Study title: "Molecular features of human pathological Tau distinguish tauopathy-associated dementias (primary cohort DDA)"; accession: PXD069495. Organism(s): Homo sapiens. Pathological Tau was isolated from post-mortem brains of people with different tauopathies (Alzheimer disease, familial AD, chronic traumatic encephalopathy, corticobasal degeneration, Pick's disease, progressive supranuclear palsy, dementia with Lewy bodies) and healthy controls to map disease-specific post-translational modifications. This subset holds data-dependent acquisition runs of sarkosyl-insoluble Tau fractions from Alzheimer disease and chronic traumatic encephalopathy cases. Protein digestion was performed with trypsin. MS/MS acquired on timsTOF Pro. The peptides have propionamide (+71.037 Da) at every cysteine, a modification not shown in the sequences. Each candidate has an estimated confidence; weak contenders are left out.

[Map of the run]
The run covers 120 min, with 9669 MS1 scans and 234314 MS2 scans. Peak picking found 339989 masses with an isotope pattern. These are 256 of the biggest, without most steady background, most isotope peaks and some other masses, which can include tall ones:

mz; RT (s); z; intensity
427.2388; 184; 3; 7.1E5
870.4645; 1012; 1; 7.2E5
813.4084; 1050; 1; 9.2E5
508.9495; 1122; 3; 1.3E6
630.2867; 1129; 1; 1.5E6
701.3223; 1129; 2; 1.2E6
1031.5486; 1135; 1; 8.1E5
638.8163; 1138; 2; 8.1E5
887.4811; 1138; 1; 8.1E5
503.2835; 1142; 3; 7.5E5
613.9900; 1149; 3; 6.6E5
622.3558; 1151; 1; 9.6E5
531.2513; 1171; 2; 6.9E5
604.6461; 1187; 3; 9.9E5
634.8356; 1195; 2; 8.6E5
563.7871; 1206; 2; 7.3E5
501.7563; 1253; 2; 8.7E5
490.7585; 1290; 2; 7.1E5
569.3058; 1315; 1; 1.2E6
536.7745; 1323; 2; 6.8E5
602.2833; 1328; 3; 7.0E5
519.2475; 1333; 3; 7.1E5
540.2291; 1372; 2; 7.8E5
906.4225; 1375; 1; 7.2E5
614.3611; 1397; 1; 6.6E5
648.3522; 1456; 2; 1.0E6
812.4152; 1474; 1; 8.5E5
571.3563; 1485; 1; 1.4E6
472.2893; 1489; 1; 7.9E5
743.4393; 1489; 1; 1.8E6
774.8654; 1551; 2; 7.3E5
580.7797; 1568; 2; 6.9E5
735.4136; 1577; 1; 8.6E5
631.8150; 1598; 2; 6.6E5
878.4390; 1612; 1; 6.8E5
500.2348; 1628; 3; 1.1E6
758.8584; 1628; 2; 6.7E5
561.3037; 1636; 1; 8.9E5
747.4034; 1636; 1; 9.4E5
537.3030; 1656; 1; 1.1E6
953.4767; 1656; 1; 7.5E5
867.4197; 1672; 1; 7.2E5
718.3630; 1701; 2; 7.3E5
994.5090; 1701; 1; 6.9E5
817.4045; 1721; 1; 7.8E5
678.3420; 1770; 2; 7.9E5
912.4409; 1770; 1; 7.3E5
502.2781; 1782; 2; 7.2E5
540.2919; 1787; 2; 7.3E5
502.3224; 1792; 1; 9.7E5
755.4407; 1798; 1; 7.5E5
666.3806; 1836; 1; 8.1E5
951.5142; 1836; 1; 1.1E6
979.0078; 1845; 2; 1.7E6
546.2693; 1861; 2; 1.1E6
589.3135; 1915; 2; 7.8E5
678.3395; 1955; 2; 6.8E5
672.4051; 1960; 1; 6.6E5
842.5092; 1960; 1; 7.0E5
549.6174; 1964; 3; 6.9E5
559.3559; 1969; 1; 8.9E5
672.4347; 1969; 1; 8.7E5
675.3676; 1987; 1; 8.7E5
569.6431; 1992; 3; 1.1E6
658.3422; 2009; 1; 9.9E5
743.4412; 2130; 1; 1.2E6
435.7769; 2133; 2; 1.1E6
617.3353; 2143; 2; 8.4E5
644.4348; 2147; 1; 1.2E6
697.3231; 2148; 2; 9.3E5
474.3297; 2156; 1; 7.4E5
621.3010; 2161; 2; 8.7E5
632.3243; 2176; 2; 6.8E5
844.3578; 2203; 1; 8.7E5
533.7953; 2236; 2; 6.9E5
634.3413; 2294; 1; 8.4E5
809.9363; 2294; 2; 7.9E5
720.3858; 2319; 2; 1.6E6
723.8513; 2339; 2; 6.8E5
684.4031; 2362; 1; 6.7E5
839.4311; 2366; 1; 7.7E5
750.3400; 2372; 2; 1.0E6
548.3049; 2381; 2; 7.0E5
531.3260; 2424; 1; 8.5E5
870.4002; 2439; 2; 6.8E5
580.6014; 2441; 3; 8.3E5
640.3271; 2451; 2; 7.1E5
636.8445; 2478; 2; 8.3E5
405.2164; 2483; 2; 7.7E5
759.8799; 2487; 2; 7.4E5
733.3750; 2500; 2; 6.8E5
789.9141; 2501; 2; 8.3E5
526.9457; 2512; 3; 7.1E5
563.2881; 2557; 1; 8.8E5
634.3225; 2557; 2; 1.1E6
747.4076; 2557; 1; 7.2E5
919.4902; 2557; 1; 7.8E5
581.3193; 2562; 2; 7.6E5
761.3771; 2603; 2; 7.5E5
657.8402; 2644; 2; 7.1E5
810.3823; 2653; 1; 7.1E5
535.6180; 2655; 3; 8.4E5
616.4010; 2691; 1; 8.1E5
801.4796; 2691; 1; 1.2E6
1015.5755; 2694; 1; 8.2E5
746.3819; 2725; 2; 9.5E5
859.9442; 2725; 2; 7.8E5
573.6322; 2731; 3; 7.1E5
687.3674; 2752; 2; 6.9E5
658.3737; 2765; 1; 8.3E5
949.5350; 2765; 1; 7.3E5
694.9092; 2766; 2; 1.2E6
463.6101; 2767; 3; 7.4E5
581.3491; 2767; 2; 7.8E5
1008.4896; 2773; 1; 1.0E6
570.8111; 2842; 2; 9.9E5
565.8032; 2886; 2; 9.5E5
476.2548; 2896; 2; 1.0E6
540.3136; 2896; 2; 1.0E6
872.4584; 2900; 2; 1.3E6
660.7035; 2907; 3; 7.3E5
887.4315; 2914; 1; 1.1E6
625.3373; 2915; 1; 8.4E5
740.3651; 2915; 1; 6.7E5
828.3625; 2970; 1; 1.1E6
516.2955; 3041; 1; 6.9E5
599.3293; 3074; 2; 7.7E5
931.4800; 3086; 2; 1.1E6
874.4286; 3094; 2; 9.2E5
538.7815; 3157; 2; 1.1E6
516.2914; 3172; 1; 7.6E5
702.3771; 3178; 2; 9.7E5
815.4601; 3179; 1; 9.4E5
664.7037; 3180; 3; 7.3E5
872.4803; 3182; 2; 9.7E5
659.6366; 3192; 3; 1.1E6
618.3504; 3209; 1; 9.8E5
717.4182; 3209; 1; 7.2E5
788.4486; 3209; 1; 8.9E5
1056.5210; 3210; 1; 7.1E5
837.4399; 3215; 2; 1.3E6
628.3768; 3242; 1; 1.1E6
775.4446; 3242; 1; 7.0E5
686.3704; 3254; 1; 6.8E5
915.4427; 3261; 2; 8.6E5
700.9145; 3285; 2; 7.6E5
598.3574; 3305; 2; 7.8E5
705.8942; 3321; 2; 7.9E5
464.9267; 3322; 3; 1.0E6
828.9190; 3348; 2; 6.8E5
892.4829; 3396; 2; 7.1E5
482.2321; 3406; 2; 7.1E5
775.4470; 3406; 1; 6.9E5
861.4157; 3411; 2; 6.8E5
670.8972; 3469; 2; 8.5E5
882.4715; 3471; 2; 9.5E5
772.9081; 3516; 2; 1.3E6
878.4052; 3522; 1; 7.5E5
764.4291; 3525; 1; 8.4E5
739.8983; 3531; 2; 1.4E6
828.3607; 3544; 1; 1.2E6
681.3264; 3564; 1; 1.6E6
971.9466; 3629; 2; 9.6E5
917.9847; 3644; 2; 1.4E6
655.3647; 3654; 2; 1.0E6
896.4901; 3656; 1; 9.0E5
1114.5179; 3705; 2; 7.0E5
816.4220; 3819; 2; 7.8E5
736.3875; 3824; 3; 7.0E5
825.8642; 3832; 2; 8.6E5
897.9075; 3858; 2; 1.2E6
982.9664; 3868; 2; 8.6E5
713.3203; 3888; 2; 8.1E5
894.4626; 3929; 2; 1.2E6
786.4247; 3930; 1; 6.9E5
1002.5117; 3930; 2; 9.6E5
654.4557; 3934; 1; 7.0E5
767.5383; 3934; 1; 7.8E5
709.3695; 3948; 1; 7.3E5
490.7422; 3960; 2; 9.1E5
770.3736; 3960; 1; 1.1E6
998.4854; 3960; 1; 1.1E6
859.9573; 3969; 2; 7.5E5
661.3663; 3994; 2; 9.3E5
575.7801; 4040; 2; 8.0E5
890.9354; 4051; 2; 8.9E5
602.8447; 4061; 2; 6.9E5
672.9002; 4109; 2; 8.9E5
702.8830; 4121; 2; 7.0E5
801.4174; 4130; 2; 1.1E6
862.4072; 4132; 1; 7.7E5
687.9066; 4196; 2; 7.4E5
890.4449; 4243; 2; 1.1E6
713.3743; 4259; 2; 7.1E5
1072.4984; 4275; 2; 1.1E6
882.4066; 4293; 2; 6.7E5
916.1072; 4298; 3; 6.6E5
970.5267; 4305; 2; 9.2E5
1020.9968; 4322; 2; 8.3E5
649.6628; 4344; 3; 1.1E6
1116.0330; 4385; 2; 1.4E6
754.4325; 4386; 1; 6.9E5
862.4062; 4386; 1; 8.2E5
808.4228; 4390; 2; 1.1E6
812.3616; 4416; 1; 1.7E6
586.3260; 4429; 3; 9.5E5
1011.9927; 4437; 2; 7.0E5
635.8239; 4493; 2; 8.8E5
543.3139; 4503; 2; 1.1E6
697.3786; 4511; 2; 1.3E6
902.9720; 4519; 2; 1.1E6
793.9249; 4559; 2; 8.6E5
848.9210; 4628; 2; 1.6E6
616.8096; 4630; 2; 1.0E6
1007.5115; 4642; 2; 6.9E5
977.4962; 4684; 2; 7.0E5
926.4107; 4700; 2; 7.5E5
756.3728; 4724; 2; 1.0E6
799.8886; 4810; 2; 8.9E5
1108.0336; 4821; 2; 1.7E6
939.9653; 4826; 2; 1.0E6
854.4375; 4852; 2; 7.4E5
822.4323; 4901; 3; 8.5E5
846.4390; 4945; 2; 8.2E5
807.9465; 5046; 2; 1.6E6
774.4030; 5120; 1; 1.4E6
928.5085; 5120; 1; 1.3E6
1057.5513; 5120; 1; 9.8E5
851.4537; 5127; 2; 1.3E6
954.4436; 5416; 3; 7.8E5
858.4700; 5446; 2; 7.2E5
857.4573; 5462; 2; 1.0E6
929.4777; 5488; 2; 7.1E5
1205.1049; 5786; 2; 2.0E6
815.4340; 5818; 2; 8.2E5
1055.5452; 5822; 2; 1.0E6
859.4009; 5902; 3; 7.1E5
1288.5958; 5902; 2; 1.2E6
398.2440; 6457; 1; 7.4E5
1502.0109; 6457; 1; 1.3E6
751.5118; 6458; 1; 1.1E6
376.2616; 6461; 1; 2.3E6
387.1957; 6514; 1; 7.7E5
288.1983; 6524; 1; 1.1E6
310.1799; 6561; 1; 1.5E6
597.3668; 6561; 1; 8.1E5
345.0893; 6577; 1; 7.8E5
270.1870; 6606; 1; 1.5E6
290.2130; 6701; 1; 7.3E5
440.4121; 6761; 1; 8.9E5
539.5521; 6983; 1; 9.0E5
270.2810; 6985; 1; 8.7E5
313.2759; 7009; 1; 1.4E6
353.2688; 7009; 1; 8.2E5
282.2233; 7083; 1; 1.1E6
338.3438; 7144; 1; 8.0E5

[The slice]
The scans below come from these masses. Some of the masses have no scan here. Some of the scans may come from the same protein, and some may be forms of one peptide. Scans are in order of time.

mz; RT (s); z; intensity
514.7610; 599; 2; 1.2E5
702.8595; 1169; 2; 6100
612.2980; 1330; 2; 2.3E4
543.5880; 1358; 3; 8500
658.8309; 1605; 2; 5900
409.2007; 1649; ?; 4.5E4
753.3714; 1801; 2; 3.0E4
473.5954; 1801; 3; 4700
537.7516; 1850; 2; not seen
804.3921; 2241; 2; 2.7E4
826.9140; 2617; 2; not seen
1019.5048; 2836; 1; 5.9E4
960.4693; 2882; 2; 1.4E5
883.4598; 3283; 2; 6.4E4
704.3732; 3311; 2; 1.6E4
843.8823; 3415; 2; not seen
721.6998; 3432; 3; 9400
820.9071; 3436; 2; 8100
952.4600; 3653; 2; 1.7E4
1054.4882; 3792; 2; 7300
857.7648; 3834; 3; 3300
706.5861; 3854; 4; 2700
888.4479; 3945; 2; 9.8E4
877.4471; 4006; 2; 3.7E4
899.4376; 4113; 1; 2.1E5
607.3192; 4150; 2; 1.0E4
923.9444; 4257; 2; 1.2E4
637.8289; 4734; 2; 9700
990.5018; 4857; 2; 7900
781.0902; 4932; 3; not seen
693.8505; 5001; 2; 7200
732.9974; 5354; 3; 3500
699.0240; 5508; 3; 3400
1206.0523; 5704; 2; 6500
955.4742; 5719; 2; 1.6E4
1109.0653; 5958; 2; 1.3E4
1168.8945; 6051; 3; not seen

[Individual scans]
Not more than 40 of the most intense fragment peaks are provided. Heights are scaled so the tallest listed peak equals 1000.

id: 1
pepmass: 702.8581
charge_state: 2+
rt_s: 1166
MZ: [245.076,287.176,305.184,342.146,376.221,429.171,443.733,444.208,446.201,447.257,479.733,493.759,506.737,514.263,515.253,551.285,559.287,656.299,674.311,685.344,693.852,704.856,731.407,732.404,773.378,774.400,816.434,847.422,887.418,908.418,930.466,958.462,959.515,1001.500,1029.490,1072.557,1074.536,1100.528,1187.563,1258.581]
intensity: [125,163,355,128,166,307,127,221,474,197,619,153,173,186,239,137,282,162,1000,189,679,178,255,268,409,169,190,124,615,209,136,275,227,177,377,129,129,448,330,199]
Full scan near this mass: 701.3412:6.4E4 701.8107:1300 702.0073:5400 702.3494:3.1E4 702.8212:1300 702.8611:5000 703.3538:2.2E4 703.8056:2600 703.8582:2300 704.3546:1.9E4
ID: SRSDIDVNAAASAK (very high, 99%)
Protein: CLIP-associating protein 1 (CLASP1, Q7Z460)
Peak identities: 305.184: y3; 376.221: y4; 447.257: y5; 731.407: y8; 959.515: y10; 1074.536: y11; 446.201: b4; 559.287: b5; 674.311: b6; 773.378: b7; 887.418: b8; 444.208: b8^2; 958.462: b9; 479.733: b9^2; 1029.490: b10; 515.253: b10^2; 1100.528: b11; 1187.563: b12; 1258.581: b13; 287.176: y3-H2O; 429.171: b4-NH3; 656.299: b6-H2O; 506.737: b10-NH3^2; 930.466: a9; 1001.500: a10; 693.852: prec-H2O^2

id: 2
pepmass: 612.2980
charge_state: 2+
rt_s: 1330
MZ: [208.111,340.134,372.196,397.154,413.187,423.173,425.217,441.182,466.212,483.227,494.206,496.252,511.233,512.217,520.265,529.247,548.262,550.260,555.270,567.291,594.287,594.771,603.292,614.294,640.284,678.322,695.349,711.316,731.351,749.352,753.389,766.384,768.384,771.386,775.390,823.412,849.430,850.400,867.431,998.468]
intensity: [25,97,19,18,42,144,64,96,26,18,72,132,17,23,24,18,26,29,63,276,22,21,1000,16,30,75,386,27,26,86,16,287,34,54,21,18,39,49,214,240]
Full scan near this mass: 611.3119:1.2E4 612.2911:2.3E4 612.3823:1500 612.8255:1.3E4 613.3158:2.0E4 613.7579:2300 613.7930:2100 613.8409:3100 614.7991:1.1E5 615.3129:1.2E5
ID: QPMTAQAASYR (very high, 99%)
Protein: RNA-binding protein 14 (RBM14, Q96PK6)
Peak identities: 425.217: y3; 496.252: y4; 567.291: y5; 695.349: y6; 766.384: y7; 867.431: y8; 998.468: y9; 548.262: y10^2; 529.247: b5; 550.260: y5-NH3; 678.322: y6-NH3; 749.352: y7-NH3; 849.430: y8-H2O; 850.400: y8-NH3; 208.111: b2-H2O; 340.134: b3-NH3; 441.182: b4-NH3; 511.233: b5-H2O; 512.217: b5-NH3; 640.284: b6-NH3; 711.316: b7-NH3; 603.292: prec-H2O^2

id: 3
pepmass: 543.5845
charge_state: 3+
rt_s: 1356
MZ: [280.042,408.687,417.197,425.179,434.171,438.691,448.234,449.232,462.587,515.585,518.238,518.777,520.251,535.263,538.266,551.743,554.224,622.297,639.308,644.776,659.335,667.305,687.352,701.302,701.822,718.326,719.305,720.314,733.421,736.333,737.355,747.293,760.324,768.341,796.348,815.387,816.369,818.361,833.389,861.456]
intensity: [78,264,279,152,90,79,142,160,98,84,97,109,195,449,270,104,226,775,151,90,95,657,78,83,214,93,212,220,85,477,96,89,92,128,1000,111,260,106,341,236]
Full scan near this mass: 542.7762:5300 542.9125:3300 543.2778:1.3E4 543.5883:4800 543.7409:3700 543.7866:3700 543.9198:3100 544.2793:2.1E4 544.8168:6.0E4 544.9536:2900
ID: LEHSAEEPNSSSWR (very high, 99%)
Protein: BAI1-associated protein 3 (BAIAP3, O94812)
Peak identities: 448.234: y3; 535.263: y4; 622.297: y5; 736.333: y6; 833.389: y7; 417.197: y7^2; 538.266: b5; 667.305: b6; 796.348: b7; 518.238: y4-NH3; 718.326: y6-H2O; 719.305: y6-NH3; 815.387: y7-H2O; 816.369: y7-NH3; 408.687: y7-NH3^2; 520.251: b5-H2O; 639.308: a6; 425.179: internal-EHSA

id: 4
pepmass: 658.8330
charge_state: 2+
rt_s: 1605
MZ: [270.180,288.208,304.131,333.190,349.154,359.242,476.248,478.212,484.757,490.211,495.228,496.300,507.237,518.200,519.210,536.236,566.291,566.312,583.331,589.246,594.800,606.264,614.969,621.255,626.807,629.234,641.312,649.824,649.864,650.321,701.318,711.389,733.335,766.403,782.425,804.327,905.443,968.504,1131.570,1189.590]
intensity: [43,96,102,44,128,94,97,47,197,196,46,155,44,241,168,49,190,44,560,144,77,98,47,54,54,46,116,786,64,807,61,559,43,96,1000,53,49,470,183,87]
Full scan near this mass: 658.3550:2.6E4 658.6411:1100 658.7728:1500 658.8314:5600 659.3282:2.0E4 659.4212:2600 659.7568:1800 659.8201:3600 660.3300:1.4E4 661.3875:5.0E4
ID: QGYWAQSHALR (very high, 99%)
Protein: TBC1 domain family member 24 (TBC1D24, Q9ULP9)
Peak identities: 288.208: y2; 359.242: y3; 496.300: y4; 583.331: y5; 711.389: y6; 782.425: y7; 968.504: y8; 484.757: y8^2; 1131.570: y9; 566.291: y9^2; 594.800: y10^2; 349.154: b3; 606.264: b5; 566.312: y5-NH3; 476.248: y8-NH3^2; 518.200: b4-NH3; 589.246: b5-NH3; 804.327: b7-NH3; 649.824: prec-H2O^2; 650.321: prec-NH3^2; 478.212: internal-GYWA

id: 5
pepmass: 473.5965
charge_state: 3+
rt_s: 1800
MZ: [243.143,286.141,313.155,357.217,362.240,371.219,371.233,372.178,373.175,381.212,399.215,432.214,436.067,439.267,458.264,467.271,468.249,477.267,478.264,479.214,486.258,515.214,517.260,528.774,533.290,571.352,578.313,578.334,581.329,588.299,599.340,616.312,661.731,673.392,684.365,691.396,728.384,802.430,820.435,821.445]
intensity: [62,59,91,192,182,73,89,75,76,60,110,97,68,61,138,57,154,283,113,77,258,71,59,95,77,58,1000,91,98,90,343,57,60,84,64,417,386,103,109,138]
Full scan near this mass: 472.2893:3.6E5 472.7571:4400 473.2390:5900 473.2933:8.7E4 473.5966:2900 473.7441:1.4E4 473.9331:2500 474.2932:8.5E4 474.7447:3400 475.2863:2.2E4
ID: DKLELEITDSKK (very high, 99%)
Protein: General vesicular transport factor p115 (USO1, O60763)
Peak identities: 362.240: y3; 477.267: y4; 578.313: y5; 691.396: y6; 820.435: y7; 467.271: y8^2; 357.217: b3; 486.258: b4; 599.340: b5; 728.384: b6; 673.392: y6-H2O; 802.430: y7-H2O; 458.264: y8-H2O^2; 468.249: b4-H2O; 581.329: b5-H2O; 372.178: internal-ELE

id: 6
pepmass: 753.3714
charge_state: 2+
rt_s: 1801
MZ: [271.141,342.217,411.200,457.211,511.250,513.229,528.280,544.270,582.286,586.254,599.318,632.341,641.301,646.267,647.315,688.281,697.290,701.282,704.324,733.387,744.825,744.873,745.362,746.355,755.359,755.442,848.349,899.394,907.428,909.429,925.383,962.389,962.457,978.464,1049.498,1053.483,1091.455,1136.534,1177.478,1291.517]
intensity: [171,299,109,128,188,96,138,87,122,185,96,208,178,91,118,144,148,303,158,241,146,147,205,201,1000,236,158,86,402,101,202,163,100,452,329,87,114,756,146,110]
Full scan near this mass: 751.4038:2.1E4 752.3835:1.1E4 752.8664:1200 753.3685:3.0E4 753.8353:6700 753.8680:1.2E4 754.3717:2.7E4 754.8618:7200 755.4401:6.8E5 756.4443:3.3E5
ID: VGNVSAACTSQELR (very high, 99%)
Protein: RNA-binding protein 14 (RBM14, Q96PK6)
Peak identities: 632.341: y5; 733.387: y6; 907.428: y7; 978.464: y8; 1049.498: y9; 1136.534: y10; 271.141: b3; 528.280: b6; 599.318: b7; 511.250: b6-NH3; 582.286: b7-NH3; 755.359: b8-H2O; 744.873: prec-NH3^2

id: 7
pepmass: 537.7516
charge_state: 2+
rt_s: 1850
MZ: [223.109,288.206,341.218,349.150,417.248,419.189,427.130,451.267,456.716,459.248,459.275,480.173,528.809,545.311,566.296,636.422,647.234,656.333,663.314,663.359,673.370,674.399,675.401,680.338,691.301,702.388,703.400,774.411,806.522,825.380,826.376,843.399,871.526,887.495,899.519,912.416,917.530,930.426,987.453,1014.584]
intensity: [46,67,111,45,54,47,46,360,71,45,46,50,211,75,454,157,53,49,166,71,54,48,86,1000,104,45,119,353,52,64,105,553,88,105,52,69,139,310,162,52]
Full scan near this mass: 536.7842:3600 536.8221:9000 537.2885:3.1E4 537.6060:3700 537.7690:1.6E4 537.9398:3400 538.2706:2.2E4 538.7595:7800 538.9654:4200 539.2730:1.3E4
ID: SGSYNDYLR (very high, 99%)
Protein: RNA-binding protein 14 (RBM14, Q96PK6)
Peak identities: 288.206: y2; 451.267: y3; 566.296: y4; 680.338: y5; 843.399: y6; 930.426: y7; 987.453: y8; 663.314: y5-NH3; 825.380: y6-H2O; 826.376: y6-NH3; 912.416: y7-H2O; 456.716: y7-H2O^2; 480.173: internal-SYND

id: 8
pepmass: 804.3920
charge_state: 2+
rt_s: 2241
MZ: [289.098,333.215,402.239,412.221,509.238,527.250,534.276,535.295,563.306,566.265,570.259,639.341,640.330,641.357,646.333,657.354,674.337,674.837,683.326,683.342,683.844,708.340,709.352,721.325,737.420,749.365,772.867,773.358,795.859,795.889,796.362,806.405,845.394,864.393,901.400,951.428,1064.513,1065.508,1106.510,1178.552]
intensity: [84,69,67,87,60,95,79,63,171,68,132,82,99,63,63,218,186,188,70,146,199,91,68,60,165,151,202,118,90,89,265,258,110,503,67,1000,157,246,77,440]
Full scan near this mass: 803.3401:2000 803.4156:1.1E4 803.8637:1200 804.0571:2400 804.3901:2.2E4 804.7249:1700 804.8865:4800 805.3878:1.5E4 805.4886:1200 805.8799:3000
ID: AASSLNLSN(deam)GETESVK (very high, 99%)
Protein: Mitogen-activated protein kinase kinase kinase kinase 4 (MAP4K4, O95819)
Peak identities: 333.215: y3; 563.306: y5; 749.365: y7; 864.393: y8; 951.428: y9; 1064.513: y10; 1178.552: y11; 646.333: y12^2; 657.354: b7; 674.337: y6-H2O; 412.221: b5-H2O; 527.250: b6-NH3; 639.341: b7-H2O; 640.330: b7-NH3; 795.889: prec-NH3^2

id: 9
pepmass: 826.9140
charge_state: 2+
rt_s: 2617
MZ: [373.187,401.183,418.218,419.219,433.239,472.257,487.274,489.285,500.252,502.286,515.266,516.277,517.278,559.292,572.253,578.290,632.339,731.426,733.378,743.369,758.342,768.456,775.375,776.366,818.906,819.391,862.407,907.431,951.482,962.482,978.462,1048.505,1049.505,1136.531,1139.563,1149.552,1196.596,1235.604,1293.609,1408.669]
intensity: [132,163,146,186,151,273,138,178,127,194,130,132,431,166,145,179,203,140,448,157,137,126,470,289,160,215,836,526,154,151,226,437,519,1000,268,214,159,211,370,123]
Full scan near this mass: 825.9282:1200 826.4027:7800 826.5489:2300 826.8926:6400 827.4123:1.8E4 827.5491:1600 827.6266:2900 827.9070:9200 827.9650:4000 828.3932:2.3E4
Compared with scan 6, the neutral mass is about 147.09 Da heavier. Recurring here: that scan's y5, y6, y7, y8, y9 and y10.
ID: FVGNVSAACTSQELR (very high, 99%)
Protein: RNA-binding protein 14 (RBM14, Q96PK6)
Peak identities: 632.339: y5; 733.378: y6; 907.431: y7; 978.462: y8; 1049.505: y9; 1136.531: y10; 1235.604: y11; 517.278: b5; 401.183: b4-NH3; 500.252: b5-NH3; 489.285: a5

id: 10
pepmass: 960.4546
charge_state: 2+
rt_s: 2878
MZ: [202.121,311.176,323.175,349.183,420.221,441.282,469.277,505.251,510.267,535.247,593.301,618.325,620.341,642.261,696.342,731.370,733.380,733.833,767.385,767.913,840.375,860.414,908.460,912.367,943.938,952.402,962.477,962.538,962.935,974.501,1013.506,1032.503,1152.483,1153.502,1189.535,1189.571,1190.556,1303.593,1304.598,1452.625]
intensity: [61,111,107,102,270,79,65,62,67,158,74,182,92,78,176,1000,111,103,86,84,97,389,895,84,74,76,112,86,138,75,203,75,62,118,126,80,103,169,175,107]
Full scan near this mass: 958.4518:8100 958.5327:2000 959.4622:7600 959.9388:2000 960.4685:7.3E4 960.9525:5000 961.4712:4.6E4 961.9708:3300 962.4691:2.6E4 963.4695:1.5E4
ID: LQGAVDM(ox)DTLEPVDASSR (high, 90%)
Protein: BAI1-associated protein 3 (BAIAP3, O94812)
Peak identities: 349.183: y3; 420.221: y4; 535.247: y5; 731.370: y7; 860.414: y8; 1189.571: y11; 469.277: b5; 1189.535: b11; 441.282: a5

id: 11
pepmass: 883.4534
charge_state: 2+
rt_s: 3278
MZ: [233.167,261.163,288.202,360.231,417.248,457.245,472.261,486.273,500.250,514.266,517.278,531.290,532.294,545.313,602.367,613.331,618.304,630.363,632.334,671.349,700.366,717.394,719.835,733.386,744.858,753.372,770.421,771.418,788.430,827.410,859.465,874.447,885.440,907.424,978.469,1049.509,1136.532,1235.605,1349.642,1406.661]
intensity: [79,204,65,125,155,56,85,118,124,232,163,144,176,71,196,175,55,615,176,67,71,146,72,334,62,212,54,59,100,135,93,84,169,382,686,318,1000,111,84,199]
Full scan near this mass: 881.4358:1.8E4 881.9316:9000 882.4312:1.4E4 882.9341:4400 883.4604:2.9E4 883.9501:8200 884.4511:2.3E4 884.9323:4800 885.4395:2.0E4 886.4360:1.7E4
Compared with scan 9, this peptide measures about 113.08 Da heavier. Shared peaks include scan 9's y5, y6, y7, y8, y9, y10 and y11. Shifted by that mass: that scan's b5 to 630.363 (b6 here).
ID: IFVGNVSAACTSQELR (very high, 99%)
Protein: RNA-binding protein 14 (RBM14, Q96PK6)
Peak identities: 288.202: y2; 545.313: y4; 632.334: y5; 733.386: y6; 907.424: y7; 978.469: y8; 1049.509: y9; 1136.532: y10; 1235.605: y11; 618.304: y11^2; 1406.661: y13; 753.372: y14^2; 261.163: b2; 360.231: b3; 417.248: b4; 531.290: b5; 630.363: b6; 717.394: b7; 788.430: b8; 859.465: b9; 1349.642: b13; 744.858: y14-NH3^2; 514.266: b5-NH3; 613.331: b6-NH3; 700.366: b7-NH3; 770.421: b8-H2O; 771.418: b8-NH3; 233.167: a2; 602.367: a6; 874.447: prec-H2O^2

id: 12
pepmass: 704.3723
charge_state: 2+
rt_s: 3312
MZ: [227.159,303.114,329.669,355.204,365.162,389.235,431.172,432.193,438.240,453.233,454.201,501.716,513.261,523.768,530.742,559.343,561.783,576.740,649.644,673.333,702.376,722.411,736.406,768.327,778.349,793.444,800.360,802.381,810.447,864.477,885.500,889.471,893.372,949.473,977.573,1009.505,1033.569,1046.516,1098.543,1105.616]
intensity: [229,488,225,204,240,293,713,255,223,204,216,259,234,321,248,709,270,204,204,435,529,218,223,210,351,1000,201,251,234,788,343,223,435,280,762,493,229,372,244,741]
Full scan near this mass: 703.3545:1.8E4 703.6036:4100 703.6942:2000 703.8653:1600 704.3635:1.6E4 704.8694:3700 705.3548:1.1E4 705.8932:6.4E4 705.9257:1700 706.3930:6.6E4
ID: CQQLAAYGILEK (very high, 99%)
Protein: COP9 signalosome complex subunit 4 (COPS4, Q9BT78)
Peak identities: 389.235: y3; 559.343: y5; 722.411: y6; 793.444: y7; 864.477: y8; 977.573: y9; 1105.616: y10; 303.114: b2; 431.172: b3

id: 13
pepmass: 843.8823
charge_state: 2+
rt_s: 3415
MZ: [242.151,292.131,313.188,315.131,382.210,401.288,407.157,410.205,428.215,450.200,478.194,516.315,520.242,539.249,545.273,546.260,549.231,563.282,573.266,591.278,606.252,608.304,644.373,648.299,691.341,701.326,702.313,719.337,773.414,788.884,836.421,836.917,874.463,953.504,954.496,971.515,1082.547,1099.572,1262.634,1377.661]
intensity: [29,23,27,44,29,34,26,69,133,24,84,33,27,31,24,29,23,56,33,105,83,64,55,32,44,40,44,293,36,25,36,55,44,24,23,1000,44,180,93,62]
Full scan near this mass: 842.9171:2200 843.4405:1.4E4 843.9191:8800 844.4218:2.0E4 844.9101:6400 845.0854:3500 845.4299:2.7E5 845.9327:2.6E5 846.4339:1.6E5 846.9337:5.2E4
ID: EVCGAYLSTDWSER (low, 60%)
Protein: TBC1 domain family member 24 (TBC1D24, Q9ULP9), if the peptide is right
Peak identities: no assignments

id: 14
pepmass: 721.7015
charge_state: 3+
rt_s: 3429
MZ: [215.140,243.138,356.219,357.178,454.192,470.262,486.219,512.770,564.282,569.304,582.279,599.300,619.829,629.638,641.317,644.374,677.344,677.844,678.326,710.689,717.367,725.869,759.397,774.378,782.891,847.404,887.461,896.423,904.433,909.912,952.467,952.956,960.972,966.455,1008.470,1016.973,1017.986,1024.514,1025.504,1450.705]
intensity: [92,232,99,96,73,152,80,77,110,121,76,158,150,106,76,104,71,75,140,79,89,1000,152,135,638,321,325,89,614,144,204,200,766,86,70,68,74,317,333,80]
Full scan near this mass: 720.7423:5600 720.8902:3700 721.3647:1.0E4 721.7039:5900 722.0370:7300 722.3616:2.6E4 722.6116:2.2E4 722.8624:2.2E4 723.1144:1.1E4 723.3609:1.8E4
ID: LELNENPDTLHQDIQEVR (very high, 99%)
Protein: Clavesin-2 (CLVS2, Q5SYC1)
Peak identities: 644.374: y5; 759.397: y6; 887.461: y7; 1024.514: y8; 512.770: y8^2; 569.304: y9^2; 619.829: y10^2; 677.344: y11^2; 725.869: y12^2; 782.891: y13^2; 847.404: y14^2; 904.433: y15^2; 960.972: y16^2; 1025.504: y17^2; 243.138: b2; 356.219: b3; 470.262: b4; 599.300: b5; 717.367: y12-NH3^2; 774.378: y13-NH3^2; 952.467: y16-NH3^2; 1016.973: y17-NH3^2; 582.279: b5-NH3; 1008.470: b9-H2O; 215.140: a2; 357.178: internal-ELN; 486.219: internal-ELNE; 564.282: internal-PDTLH; 677.844: y11^2 13C

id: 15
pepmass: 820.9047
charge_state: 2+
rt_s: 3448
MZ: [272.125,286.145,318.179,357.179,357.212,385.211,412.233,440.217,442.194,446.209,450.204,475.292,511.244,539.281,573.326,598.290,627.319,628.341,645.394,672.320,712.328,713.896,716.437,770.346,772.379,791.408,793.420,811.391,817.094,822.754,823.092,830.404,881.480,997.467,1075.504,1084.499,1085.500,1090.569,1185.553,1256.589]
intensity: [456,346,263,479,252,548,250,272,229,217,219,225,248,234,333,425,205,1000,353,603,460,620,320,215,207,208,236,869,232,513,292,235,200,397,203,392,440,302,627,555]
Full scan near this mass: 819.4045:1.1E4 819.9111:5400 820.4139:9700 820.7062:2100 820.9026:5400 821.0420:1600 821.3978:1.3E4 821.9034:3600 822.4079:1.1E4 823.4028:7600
ID: VDGLATSWVNSSNYK (very high, 99%)
Protein: CLIP-associating protein 1 (CLASP1, Q7Z460)
Peak identities: 511.244: y4; 598.290: y5; 712.328: y6; 811.391: y7; 997.467: y8; 1084.499: y9; 1185.553: y10; 1256.589: y11; 272.125: b3; 385.211: b4; 830.404: b8; 539.281: b6-H2O; 357.212: a4; 357.179: internal-DGLA; 1085.500: y9 13C

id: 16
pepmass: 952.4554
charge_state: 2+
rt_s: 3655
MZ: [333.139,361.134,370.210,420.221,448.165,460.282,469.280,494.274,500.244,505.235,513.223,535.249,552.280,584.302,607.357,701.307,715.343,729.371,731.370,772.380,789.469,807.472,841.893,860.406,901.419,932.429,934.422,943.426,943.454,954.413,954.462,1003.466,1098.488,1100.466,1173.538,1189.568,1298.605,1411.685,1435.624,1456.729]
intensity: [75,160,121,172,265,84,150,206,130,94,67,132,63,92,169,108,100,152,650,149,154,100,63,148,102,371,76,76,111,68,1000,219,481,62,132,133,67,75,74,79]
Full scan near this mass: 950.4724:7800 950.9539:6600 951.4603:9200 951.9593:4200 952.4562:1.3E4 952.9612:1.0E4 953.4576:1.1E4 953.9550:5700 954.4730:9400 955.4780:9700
Relative to scan 10, this peptide measures about 16.00 Da lighter. Shared peaks include that scan's b5, y4, y5, y7, y8 and y11. Moved by the same mass: that scan's b11 to 1173.538.
ID: LQGAVDMDTLEPVDASSR (high, 90%)
Protein: BAI1-associated protein 3 (BAIAP3, O94812)
Peak identities: 420.221: y4; 535.249: y5; 731.370: y7; 860.406: y8; 1189.568: y11; 1435.624: y13; 370.210: b4; 469.280: b5; 584.302: b6; 715.343: b7; 1173.538: b11; 943.454: prec-H2O^2; 361.134: internal-DASS

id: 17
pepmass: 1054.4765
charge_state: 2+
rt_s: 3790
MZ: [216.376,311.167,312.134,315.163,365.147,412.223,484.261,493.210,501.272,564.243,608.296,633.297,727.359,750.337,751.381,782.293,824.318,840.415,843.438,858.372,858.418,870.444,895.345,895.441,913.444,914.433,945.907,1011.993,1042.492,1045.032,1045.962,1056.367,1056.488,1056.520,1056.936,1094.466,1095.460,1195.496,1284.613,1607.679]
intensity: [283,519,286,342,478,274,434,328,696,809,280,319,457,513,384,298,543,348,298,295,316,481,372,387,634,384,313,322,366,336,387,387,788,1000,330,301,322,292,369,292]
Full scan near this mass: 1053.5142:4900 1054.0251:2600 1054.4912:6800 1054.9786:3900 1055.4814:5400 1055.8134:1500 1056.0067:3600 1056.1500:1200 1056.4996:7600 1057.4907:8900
ID: ISQTAPEWTAQAMEAQM(ox)AQ (high, 90%)
Protein: COP9 signalosome complex subunit 4 (COPS4, Q9BT78)
Peak identities: 365.147: y3; 493.210: y4; 564.243: y5; 824.318: y7; 1094.466: y10; 1195.496: y11; 1607.679: y14; 501.272: b5; 727.359: b7; 913.444: b8; 1284.613: b12; 311.167: b3-H2O; 412.223: b4-H2O; 895.441: b8-H2O; 1045.962: prec-NH3^2

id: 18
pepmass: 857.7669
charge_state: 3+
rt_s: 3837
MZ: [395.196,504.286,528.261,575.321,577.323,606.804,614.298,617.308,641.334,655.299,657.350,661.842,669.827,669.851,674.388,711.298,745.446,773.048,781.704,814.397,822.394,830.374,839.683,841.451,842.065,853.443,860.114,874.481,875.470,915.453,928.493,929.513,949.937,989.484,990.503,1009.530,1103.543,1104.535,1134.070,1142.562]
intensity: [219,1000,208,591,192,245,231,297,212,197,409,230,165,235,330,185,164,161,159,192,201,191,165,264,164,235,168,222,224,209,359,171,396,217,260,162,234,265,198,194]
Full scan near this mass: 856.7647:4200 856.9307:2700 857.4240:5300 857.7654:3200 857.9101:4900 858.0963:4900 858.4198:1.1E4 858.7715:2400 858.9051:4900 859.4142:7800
ID: YVQHISLSPDSIQNDEAVAPLM(ox)K (very high, 99%)
Protein: BAI1-associated protein 3 (BAIAP3, O94812)
Peak identities: 504.286: y4; 575.321: y5; 674.388: y6; 874.481: y8; 989.484: y9; 1103.543: y10; 822.394: y15^2; 528.261: b4; 641.334: b5; 841.451: b7; 928.493: b8; 614.298: b11^2; 661.842: b12-H2O^2; 655.299: internal-PDSIQN

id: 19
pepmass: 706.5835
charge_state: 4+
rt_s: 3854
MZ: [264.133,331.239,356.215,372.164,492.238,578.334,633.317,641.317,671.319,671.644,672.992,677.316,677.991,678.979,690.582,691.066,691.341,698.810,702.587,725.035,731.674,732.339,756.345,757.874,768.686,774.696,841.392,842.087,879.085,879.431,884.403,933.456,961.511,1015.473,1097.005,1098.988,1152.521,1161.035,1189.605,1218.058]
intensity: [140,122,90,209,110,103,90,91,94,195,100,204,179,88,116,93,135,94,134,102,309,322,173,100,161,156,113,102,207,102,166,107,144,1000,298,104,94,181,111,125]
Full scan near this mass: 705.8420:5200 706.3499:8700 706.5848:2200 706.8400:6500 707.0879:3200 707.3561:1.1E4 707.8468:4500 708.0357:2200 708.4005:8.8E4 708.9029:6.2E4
ID: (ac)-M(ox)LSLQYPDVYRDETAVQDYHGHK (high, 90%)
Protein: Prolyl endopeptidase (PREP, P48147)
Peak identities: 641.317: y5; 756.345: y6; 884.403: y7; 492.238: y8^2; 1015.473: y17^2; 677.316: y17^3; 1097.005: y18^2; 731.674: y18^3; 1161.035: y19^2; 1152.521: y19-NH3^2; 372.164: b3-H2O; 690.582: prec-CH4SO^4

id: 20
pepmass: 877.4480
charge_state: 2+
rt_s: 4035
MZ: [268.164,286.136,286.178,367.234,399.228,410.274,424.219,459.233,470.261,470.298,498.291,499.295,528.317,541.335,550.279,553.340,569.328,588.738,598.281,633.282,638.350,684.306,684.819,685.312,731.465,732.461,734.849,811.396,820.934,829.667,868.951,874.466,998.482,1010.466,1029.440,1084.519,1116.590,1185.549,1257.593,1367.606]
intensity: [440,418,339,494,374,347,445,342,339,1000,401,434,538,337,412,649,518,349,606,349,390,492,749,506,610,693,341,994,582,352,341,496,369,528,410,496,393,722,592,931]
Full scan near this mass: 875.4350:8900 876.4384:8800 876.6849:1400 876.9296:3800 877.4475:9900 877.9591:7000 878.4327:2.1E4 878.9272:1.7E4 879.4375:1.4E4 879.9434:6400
Compared with scan 15, the neutral mass is about 113.09 Da heavier. Shared peaks include scan 15's y5, y7 and y10. Moved by the same mass: scan 15's b4 to 498.291 (b5 here).
ID: LVDGLATSWVNSSNYK (high, 90%)
Protein: CLIP-associating protein 1 (CLASP1, Q7Z460)
Peak identities: 424.219: y3; 598.281: y5; 811.396: y7; 1185.549: y10; 498.291: b5; 569.328: b6; 470.298: a5; 541.335: a6; 268.164: internal-LAT-H2O; 286.178: internal-LAT

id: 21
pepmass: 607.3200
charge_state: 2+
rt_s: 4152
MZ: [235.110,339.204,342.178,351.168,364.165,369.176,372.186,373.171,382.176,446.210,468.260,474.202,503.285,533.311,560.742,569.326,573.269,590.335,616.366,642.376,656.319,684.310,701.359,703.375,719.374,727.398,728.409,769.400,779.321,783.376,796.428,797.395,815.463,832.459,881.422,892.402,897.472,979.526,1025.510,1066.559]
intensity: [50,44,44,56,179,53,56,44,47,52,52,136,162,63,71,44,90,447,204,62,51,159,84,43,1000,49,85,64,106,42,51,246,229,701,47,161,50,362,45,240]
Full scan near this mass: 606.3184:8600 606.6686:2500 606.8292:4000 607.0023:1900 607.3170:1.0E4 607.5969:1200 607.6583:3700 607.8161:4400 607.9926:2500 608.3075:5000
ID: FSFIEGCLVK (very high, 99%)
Protein: Mitogen-activated protein kinase kinase kinase kinase 4 (MAP4K4, O95819)
Peak identities: 533.311: y4; 590.335: y5; 719.374: y6; 832.459: y7; 979.526: y8; 1066.559: y9; 235.110: b2; 382.176: b3; 701.359: y6-H2O; 364.165: b3-H2O; 474.202: internal-IEGC

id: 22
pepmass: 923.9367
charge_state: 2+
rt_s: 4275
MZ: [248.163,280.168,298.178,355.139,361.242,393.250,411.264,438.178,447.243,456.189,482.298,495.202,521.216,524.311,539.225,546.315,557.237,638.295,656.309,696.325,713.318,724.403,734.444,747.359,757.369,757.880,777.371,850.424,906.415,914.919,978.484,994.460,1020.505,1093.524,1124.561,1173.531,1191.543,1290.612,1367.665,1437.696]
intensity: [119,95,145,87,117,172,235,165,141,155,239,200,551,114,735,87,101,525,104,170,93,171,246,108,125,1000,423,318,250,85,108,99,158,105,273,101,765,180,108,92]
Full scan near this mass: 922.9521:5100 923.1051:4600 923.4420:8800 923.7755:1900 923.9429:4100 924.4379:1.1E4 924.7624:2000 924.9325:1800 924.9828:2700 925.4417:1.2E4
ID: (pyro)-QGWTTVGDLEGCVHYK (very high, 99%)
Protein: Mitogen-activated protein kinase kinase kinase kinase 4 (MAP4K4, O95819)
Peak identities: 447.243: y3; 777.371: y6; 906.415: y7; 1191.543: y10; 1290.612: y11; 696.325: y12^2; 355.139: b3; 456.189: b4; 557.237: b5; 656.309: b6; 713.318: b7; 1173.531: y10-H2O; 438.178: b4-H2O; 539.225: b5-H2O; 638.295: b6-H2O; 914.919: prec-H2O^2

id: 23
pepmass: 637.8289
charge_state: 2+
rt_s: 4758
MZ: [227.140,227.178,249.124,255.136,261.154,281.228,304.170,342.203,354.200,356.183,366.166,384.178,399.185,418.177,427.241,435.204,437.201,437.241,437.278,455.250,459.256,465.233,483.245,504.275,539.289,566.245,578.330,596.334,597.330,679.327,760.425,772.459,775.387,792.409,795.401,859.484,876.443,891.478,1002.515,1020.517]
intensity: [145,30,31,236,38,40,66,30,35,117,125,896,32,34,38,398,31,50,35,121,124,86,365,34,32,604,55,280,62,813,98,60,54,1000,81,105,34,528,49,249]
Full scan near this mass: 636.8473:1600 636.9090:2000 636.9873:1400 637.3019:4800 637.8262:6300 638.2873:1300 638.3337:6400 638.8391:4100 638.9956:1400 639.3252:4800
ID: not identified

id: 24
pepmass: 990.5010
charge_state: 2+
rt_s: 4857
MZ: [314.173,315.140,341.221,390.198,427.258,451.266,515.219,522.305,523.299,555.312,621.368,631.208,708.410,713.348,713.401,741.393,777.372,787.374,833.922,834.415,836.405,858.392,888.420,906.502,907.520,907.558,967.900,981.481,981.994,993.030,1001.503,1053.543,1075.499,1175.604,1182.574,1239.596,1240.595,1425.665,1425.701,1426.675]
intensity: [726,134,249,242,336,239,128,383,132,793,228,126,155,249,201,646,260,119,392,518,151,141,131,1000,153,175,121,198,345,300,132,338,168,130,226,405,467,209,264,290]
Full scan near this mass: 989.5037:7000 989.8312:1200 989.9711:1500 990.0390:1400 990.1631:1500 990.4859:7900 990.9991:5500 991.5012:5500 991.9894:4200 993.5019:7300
ID: DVVLQWGEM(ox)PTSVAYIR (very high, 99%)
Protein: Mitogen-activated protein kinase kinase kinase kinase 4 (MAP4K4, O95819)
Peak identities: 451.266: y3; 522.305: y4; 621.368: y5; 708.410: y6; 906.502: y8; 1053.543: y9; 1182.574: y10; 1239.596: y11; 1425.701: y12; 713.348: y12^2; 777.372: y13^2; 833.922: y14^2; 314.173: b3; 427.258: b4; 555.312: b5; 741.393: b6; 1175.604: y11-CH4SO; 713.401: a6; 981.481: prec-H2O^2; 981.994: prec-NH3^2; 341.221: internal-VLQ; 1240.595: y11 13C

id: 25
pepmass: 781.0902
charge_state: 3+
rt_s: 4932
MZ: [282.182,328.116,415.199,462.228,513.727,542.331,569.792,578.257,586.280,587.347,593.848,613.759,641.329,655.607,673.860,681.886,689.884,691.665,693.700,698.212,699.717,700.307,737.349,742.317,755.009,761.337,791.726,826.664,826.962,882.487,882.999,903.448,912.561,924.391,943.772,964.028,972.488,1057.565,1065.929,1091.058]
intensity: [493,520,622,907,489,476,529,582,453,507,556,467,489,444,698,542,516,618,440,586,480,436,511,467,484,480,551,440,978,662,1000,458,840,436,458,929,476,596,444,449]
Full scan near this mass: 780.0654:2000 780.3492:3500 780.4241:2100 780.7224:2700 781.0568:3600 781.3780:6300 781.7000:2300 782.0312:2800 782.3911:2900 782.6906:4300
ID: DLWYLDTEKPPAPSQVQLIK (low, 60%)
Protein: Host cell factor 2 (HCFC2, Q9Y5Z7), if the peptide is right
Peak identities: 912.561: y8; 882.487: y16^2; 964.028: y17^2; 415.199: b3; 578.257: b4

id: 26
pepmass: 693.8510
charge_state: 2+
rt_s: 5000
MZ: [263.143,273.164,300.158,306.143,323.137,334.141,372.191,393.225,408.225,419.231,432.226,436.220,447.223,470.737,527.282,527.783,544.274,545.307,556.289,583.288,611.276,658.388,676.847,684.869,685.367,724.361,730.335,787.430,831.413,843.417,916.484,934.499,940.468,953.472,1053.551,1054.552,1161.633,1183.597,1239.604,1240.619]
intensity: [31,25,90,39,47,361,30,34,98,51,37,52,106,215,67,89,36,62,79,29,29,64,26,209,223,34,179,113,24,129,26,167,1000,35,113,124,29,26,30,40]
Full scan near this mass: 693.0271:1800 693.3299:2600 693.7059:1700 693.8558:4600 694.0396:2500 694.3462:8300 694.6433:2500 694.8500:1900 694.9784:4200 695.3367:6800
ID: FGELPLCYFAR (very high, 99%)
Protein: TBC1 domain family member 24 (TBC1D24, Q9ULP9)
Peak identities: 393.225: y3; 556.289: y4; 730.335: y5; 843.417: y6; 940.468: y7; 470.737: y7^2; 1053.551: y8; 527.282: y8^2; 1239.604: y10; 334.141: b3; 447.223: b4; 544.274: b5; 831.413: b7; 583.288: y9-NH3^2; 306.143: a3; 419.231: a4; 1054.552: y8 13C

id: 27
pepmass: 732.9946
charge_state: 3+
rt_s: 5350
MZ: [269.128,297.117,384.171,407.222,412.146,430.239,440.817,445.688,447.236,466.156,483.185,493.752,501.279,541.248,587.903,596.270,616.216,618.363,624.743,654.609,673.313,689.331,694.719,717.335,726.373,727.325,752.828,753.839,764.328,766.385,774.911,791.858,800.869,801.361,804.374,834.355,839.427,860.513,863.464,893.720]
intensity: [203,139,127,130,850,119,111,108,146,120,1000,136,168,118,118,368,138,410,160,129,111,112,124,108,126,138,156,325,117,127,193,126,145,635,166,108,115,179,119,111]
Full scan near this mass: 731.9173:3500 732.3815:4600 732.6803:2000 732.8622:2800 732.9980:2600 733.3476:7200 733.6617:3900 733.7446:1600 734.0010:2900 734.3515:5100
ID: unidentified

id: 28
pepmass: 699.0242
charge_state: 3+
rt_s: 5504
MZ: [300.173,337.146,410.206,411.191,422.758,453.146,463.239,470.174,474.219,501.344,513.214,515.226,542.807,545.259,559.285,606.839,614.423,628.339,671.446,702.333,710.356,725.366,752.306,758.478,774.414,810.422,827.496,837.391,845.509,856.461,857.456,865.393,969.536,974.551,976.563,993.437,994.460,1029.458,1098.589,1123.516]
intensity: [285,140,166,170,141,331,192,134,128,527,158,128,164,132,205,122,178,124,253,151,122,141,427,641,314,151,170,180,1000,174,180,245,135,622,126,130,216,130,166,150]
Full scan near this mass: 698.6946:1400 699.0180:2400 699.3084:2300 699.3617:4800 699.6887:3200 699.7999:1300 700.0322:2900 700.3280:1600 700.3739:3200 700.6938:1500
ID: LWYCDLQQESSGIAGILK (very high, 99%)
Protein: Prolyl endopeptidase (PREP, P48147)
Peak identities: 501.344: y5; 614.423: y6; 671.446: y7; 758.478: y8; 845.509: y9; 974.551: y10; 300.173: b2; 463.239: b3; 752.306: b5; 865.393: b6; 827.496: y9-H2O; 542.807: y11-H2O^2; 606.839: y12-H2O^2; 453.146: internal-YCD

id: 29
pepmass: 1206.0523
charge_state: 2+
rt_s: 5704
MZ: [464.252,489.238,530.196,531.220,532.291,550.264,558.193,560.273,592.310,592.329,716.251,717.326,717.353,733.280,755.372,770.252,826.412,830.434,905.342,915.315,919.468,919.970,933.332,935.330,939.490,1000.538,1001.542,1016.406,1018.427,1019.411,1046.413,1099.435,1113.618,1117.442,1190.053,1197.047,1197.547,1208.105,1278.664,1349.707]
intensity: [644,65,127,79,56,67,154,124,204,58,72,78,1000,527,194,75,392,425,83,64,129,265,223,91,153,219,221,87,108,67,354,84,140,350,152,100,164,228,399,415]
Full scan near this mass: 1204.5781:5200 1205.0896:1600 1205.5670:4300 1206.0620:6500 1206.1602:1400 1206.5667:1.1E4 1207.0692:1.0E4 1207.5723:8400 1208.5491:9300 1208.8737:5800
ID: DPNGFSDPYCMLGILPASDATR (high, 90%)
Protein: BAI1-associated protein 3 (BAIAP3, O94812)
Peak identities: 717.353: y7; 830.434: y8; 1000.538: y10; 1113.618: y11; 531.220: b5; 733.280: b7; 716.251: b7-NH3; 1197.047: prec-H2O^2; 1197.547: prec-NH3^2; 1001.542: y10 13C

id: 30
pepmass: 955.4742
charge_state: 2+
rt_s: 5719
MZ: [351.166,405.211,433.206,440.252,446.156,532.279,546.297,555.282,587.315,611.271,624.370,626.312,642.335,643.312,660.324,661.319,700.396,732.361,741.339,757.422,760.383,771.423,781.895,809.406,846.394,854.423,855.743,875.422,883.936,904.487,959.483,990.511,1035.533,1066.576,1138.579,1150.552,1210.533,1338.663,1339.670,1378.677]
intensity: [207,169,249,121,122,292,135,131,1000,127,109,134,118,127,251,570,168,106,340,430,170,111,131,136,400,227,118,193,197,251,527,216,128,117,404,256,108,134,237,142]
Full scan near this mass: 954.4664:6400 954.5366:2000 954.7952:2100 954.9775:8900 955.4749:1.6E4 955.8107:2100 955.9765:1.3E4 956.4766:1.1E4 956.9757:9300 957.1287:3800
ID: VGIYVEVDMFGLPVDTR (high, 90%)
Protein: 1-phosphatidylinositol 4,5-bisphosphate phosphodiesterase beta-3 (PLCB3, Q01970)
Peak identities: 587.315: y5; 700.396: y6; 757.422: y7; 904.487: y8; 1035.533: y9; 1150.552: y10; 1378.677: y12

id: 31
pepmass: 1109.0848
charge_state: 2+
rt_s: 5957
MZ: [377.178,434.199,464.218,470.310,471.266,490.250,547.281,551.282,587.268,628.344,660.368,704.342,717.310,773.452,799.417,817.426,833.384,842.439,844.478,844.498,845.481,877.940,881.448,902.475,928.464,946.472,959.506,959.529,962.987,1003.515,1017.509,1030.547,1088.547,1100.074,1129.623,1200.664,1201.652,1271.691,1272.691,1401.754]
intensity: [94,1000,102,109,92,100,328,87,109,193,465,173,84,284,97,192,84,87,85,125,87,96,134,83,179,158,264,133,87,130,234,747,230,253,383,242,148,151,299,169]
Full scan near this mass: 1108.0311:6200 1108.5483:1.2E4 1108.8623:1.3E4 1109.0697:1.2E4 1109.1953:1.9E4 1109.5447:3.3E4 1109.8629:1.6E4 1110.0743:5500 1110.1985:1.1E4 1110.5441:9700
ID: VLSTSTDLEAAVADALLLGDSR (very high, 99%)
Protein: a variant or close relative of CLIP-associating protein 1 (CLASP1, Q7Z460)
Peak identities: 377.178: y3; 434.199: y4; 547.281: y5; 660.368: y6; 773.452: y7; 844.498: y8; 959.506: y9; 1030.547: y10; 1129.623: y11; 1200.664: y12; 1271.691: y13; 704.342: b7; 817.426: b8; 946.472: b9; 1017.509: b10; 1088.547: b11; 799.417: b8-H2O; 928.464: b9-H2O; 1100.074: prec-H2O^2

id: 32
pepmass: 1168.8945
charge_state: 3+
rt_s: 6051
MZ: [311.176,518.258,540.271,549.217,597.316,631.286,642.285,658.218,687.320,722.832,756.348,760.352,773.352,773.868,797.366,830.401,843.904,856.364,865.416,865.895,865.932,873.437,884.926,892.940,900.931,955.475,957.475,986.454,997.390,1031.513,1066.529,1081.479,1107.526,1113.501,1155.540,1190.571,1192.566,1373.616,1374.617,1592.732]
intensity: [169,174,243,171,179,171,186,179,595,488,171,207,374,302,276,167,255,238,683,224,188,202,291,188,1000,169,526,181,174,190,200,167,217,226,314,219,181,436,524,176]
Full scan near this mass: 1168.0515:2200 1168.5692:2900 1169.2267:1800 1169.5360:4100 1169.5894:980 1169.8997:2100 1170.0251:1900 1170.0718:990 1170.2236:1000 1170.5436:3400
ID: IFVGNVDGADTTPEELAALFAPYGTVM(ox)SCAVMK (low, 40%); alternatively IFVGNVDGADTTPEELAALFAPYGTVMSCAVM(ox)K (very low, 15%)
These differ only in where the modification sits.
Protein: RNA-binding protein 14 (RBM14, Q96PK6), if the peptide is right
Peak identities (first sequence): 856.364: y7; 1113.501: y10; 1373.616: y12; 687.320: y12^2; 722.832: y13^2; 873.437: b9; 1190.571: b12; 843.904: y15-H2O^2; 518.258: internal-PYGTV; 1374.617: y12 13C

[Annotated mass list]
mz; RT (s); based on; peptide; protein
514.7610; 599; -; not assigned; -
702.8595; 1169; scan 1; SRSDIDVNAAASAK; CLASP1
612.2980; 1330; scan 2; QPMTAQAASYR; RBM14
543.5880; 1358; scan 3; LEHSAEEPNSSSWR; BAIAP3
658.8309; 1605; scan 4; QGYWAQSHALR; TBC1D24
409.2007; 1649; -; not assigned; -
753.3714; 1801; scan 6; VGNVSAACTSQELR; RBM14
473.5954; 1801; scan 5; DKLELEITDSKK; USO1
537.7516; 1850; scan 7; SGSYNDYLR; RBM14
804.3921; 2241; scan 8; AASSLNLSN(deam)GETESVK; MAP4K4
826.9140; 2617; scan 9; FVGNVSAACTSQELR; RBM14
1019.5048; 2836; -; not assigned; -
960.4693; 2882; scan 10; LQGAVDM(ox)DTLEPVDASSR; BAIAP3
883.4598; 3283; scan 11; IFVGNVSAACTSQELR; RBM14
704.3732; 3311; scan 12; CQQLAAYGILEK; COPS4
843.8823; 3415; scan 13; EVCGAYLSTDWSER (uncertain); TBC1D24, if the peptide is right
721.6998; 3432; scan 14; LELNENPDTLHQDIQEVR; CLVS2
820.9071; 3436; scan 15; VDGLATSWVNSSNYK; CLASP1
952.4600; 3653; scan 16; LQGAVDMDTLEPVDASSR; BAIAP3
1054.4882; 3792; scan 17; ISQTAPEWTAQAMEAQM(ox)AQ; COPS4
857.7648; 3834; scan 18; YVQHISLSPDSIQNDEAVAPLM(ox)K; BAIAP3
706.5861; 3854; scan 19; (ac)-M(ox)LSLQYPDVYRDETAVQDYHGHK; PREP
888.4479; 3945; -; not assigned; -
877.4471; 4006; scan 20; LVDGLATSWVNSSNYK; CLASP1
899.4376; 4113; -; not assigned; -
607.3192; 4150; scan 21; FSFIEGCLVK; MAP4K4
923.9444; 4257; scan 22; (pyro)-QGWTTVGDLEGCVHYK; MAP4K4
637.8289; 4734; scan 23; not assigned; -
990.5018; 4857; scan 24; DVVLQWGEM(ox)PTSVAYIR; MAP4K4
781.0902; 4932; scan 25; DLWYLDTEKPPAPSQVQLIK (uncertain); HCFC2, if the peptide is right
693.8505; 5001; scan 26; FGELPLCYFAR; TBC1D24
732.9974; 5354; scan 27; not assigned; -
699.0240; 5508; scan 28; LWYCDLQQESSGIAGILK; PREP
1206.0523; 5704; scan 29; DPNGFSDPYCMLGILPASDATR; BAIAP3
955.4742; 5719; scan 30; VGIYVEVDMFGLPVDTR; PLCB3
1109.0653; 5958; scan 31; VLSTSTDLEAAVADALLLGDSR; a variant or close relative of CLASP1
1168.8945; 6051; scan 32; IFVGNVDGADTTPEELAALFAPYGTVM(ox)SCAVMK (only a guess); RBM14, if the peptide is right

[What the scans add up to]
- Scans 1, 15, 20 and 31: 4 peptides of CLIP-associating protein 1 (CLASP1, Q7Z460) or of its close relatives.
- Scans 2, 6, 7, 9 and 11: 5 peptides of RNA-binding protein 14 (RBM14, Q96PK6). These scans cover residues 81-96, 264-274 and 649-657 of its 669 residues. Scan 32 may belong here too.
- Scans 3, 10, 16, 18 and 29: 4 peptides of BAI1-associated protein 3 (BAIAP3, O94812). These scans cover residues 211-232, 416-429, 715-732 and 874-896 of its 1187 residues.
- Scans 4 and 26: 2 peptides of TBC1 domain family member 24 (TBC1D24, Q9ULP9). These scans cover residues 41-51 and 217-227 of its 559 residues. Scan 13 may belong here too.
- Scans 8, 21, 22 and 24: 4 peptides of Mitogen-activated protein kinase kinase kinase kinase 4 (MAP4K4, O95819). These scans cover residues 263-272, 798-813, 1012-1027 and 1153-1169 of its 1239 residues.
- Scans 12 and 17: 2 peptides of COP9 signalosome complex subunit 4 (COPS4, Q9BT78). These scans cover residues 255-266 and 388-406 of its 406 residues.
- Scans 19 and 28: 2 peptides of Prolyl endopeptidase (PREP, P48147). These scans cover residues 1-23 and 261-278 of its 710 residues.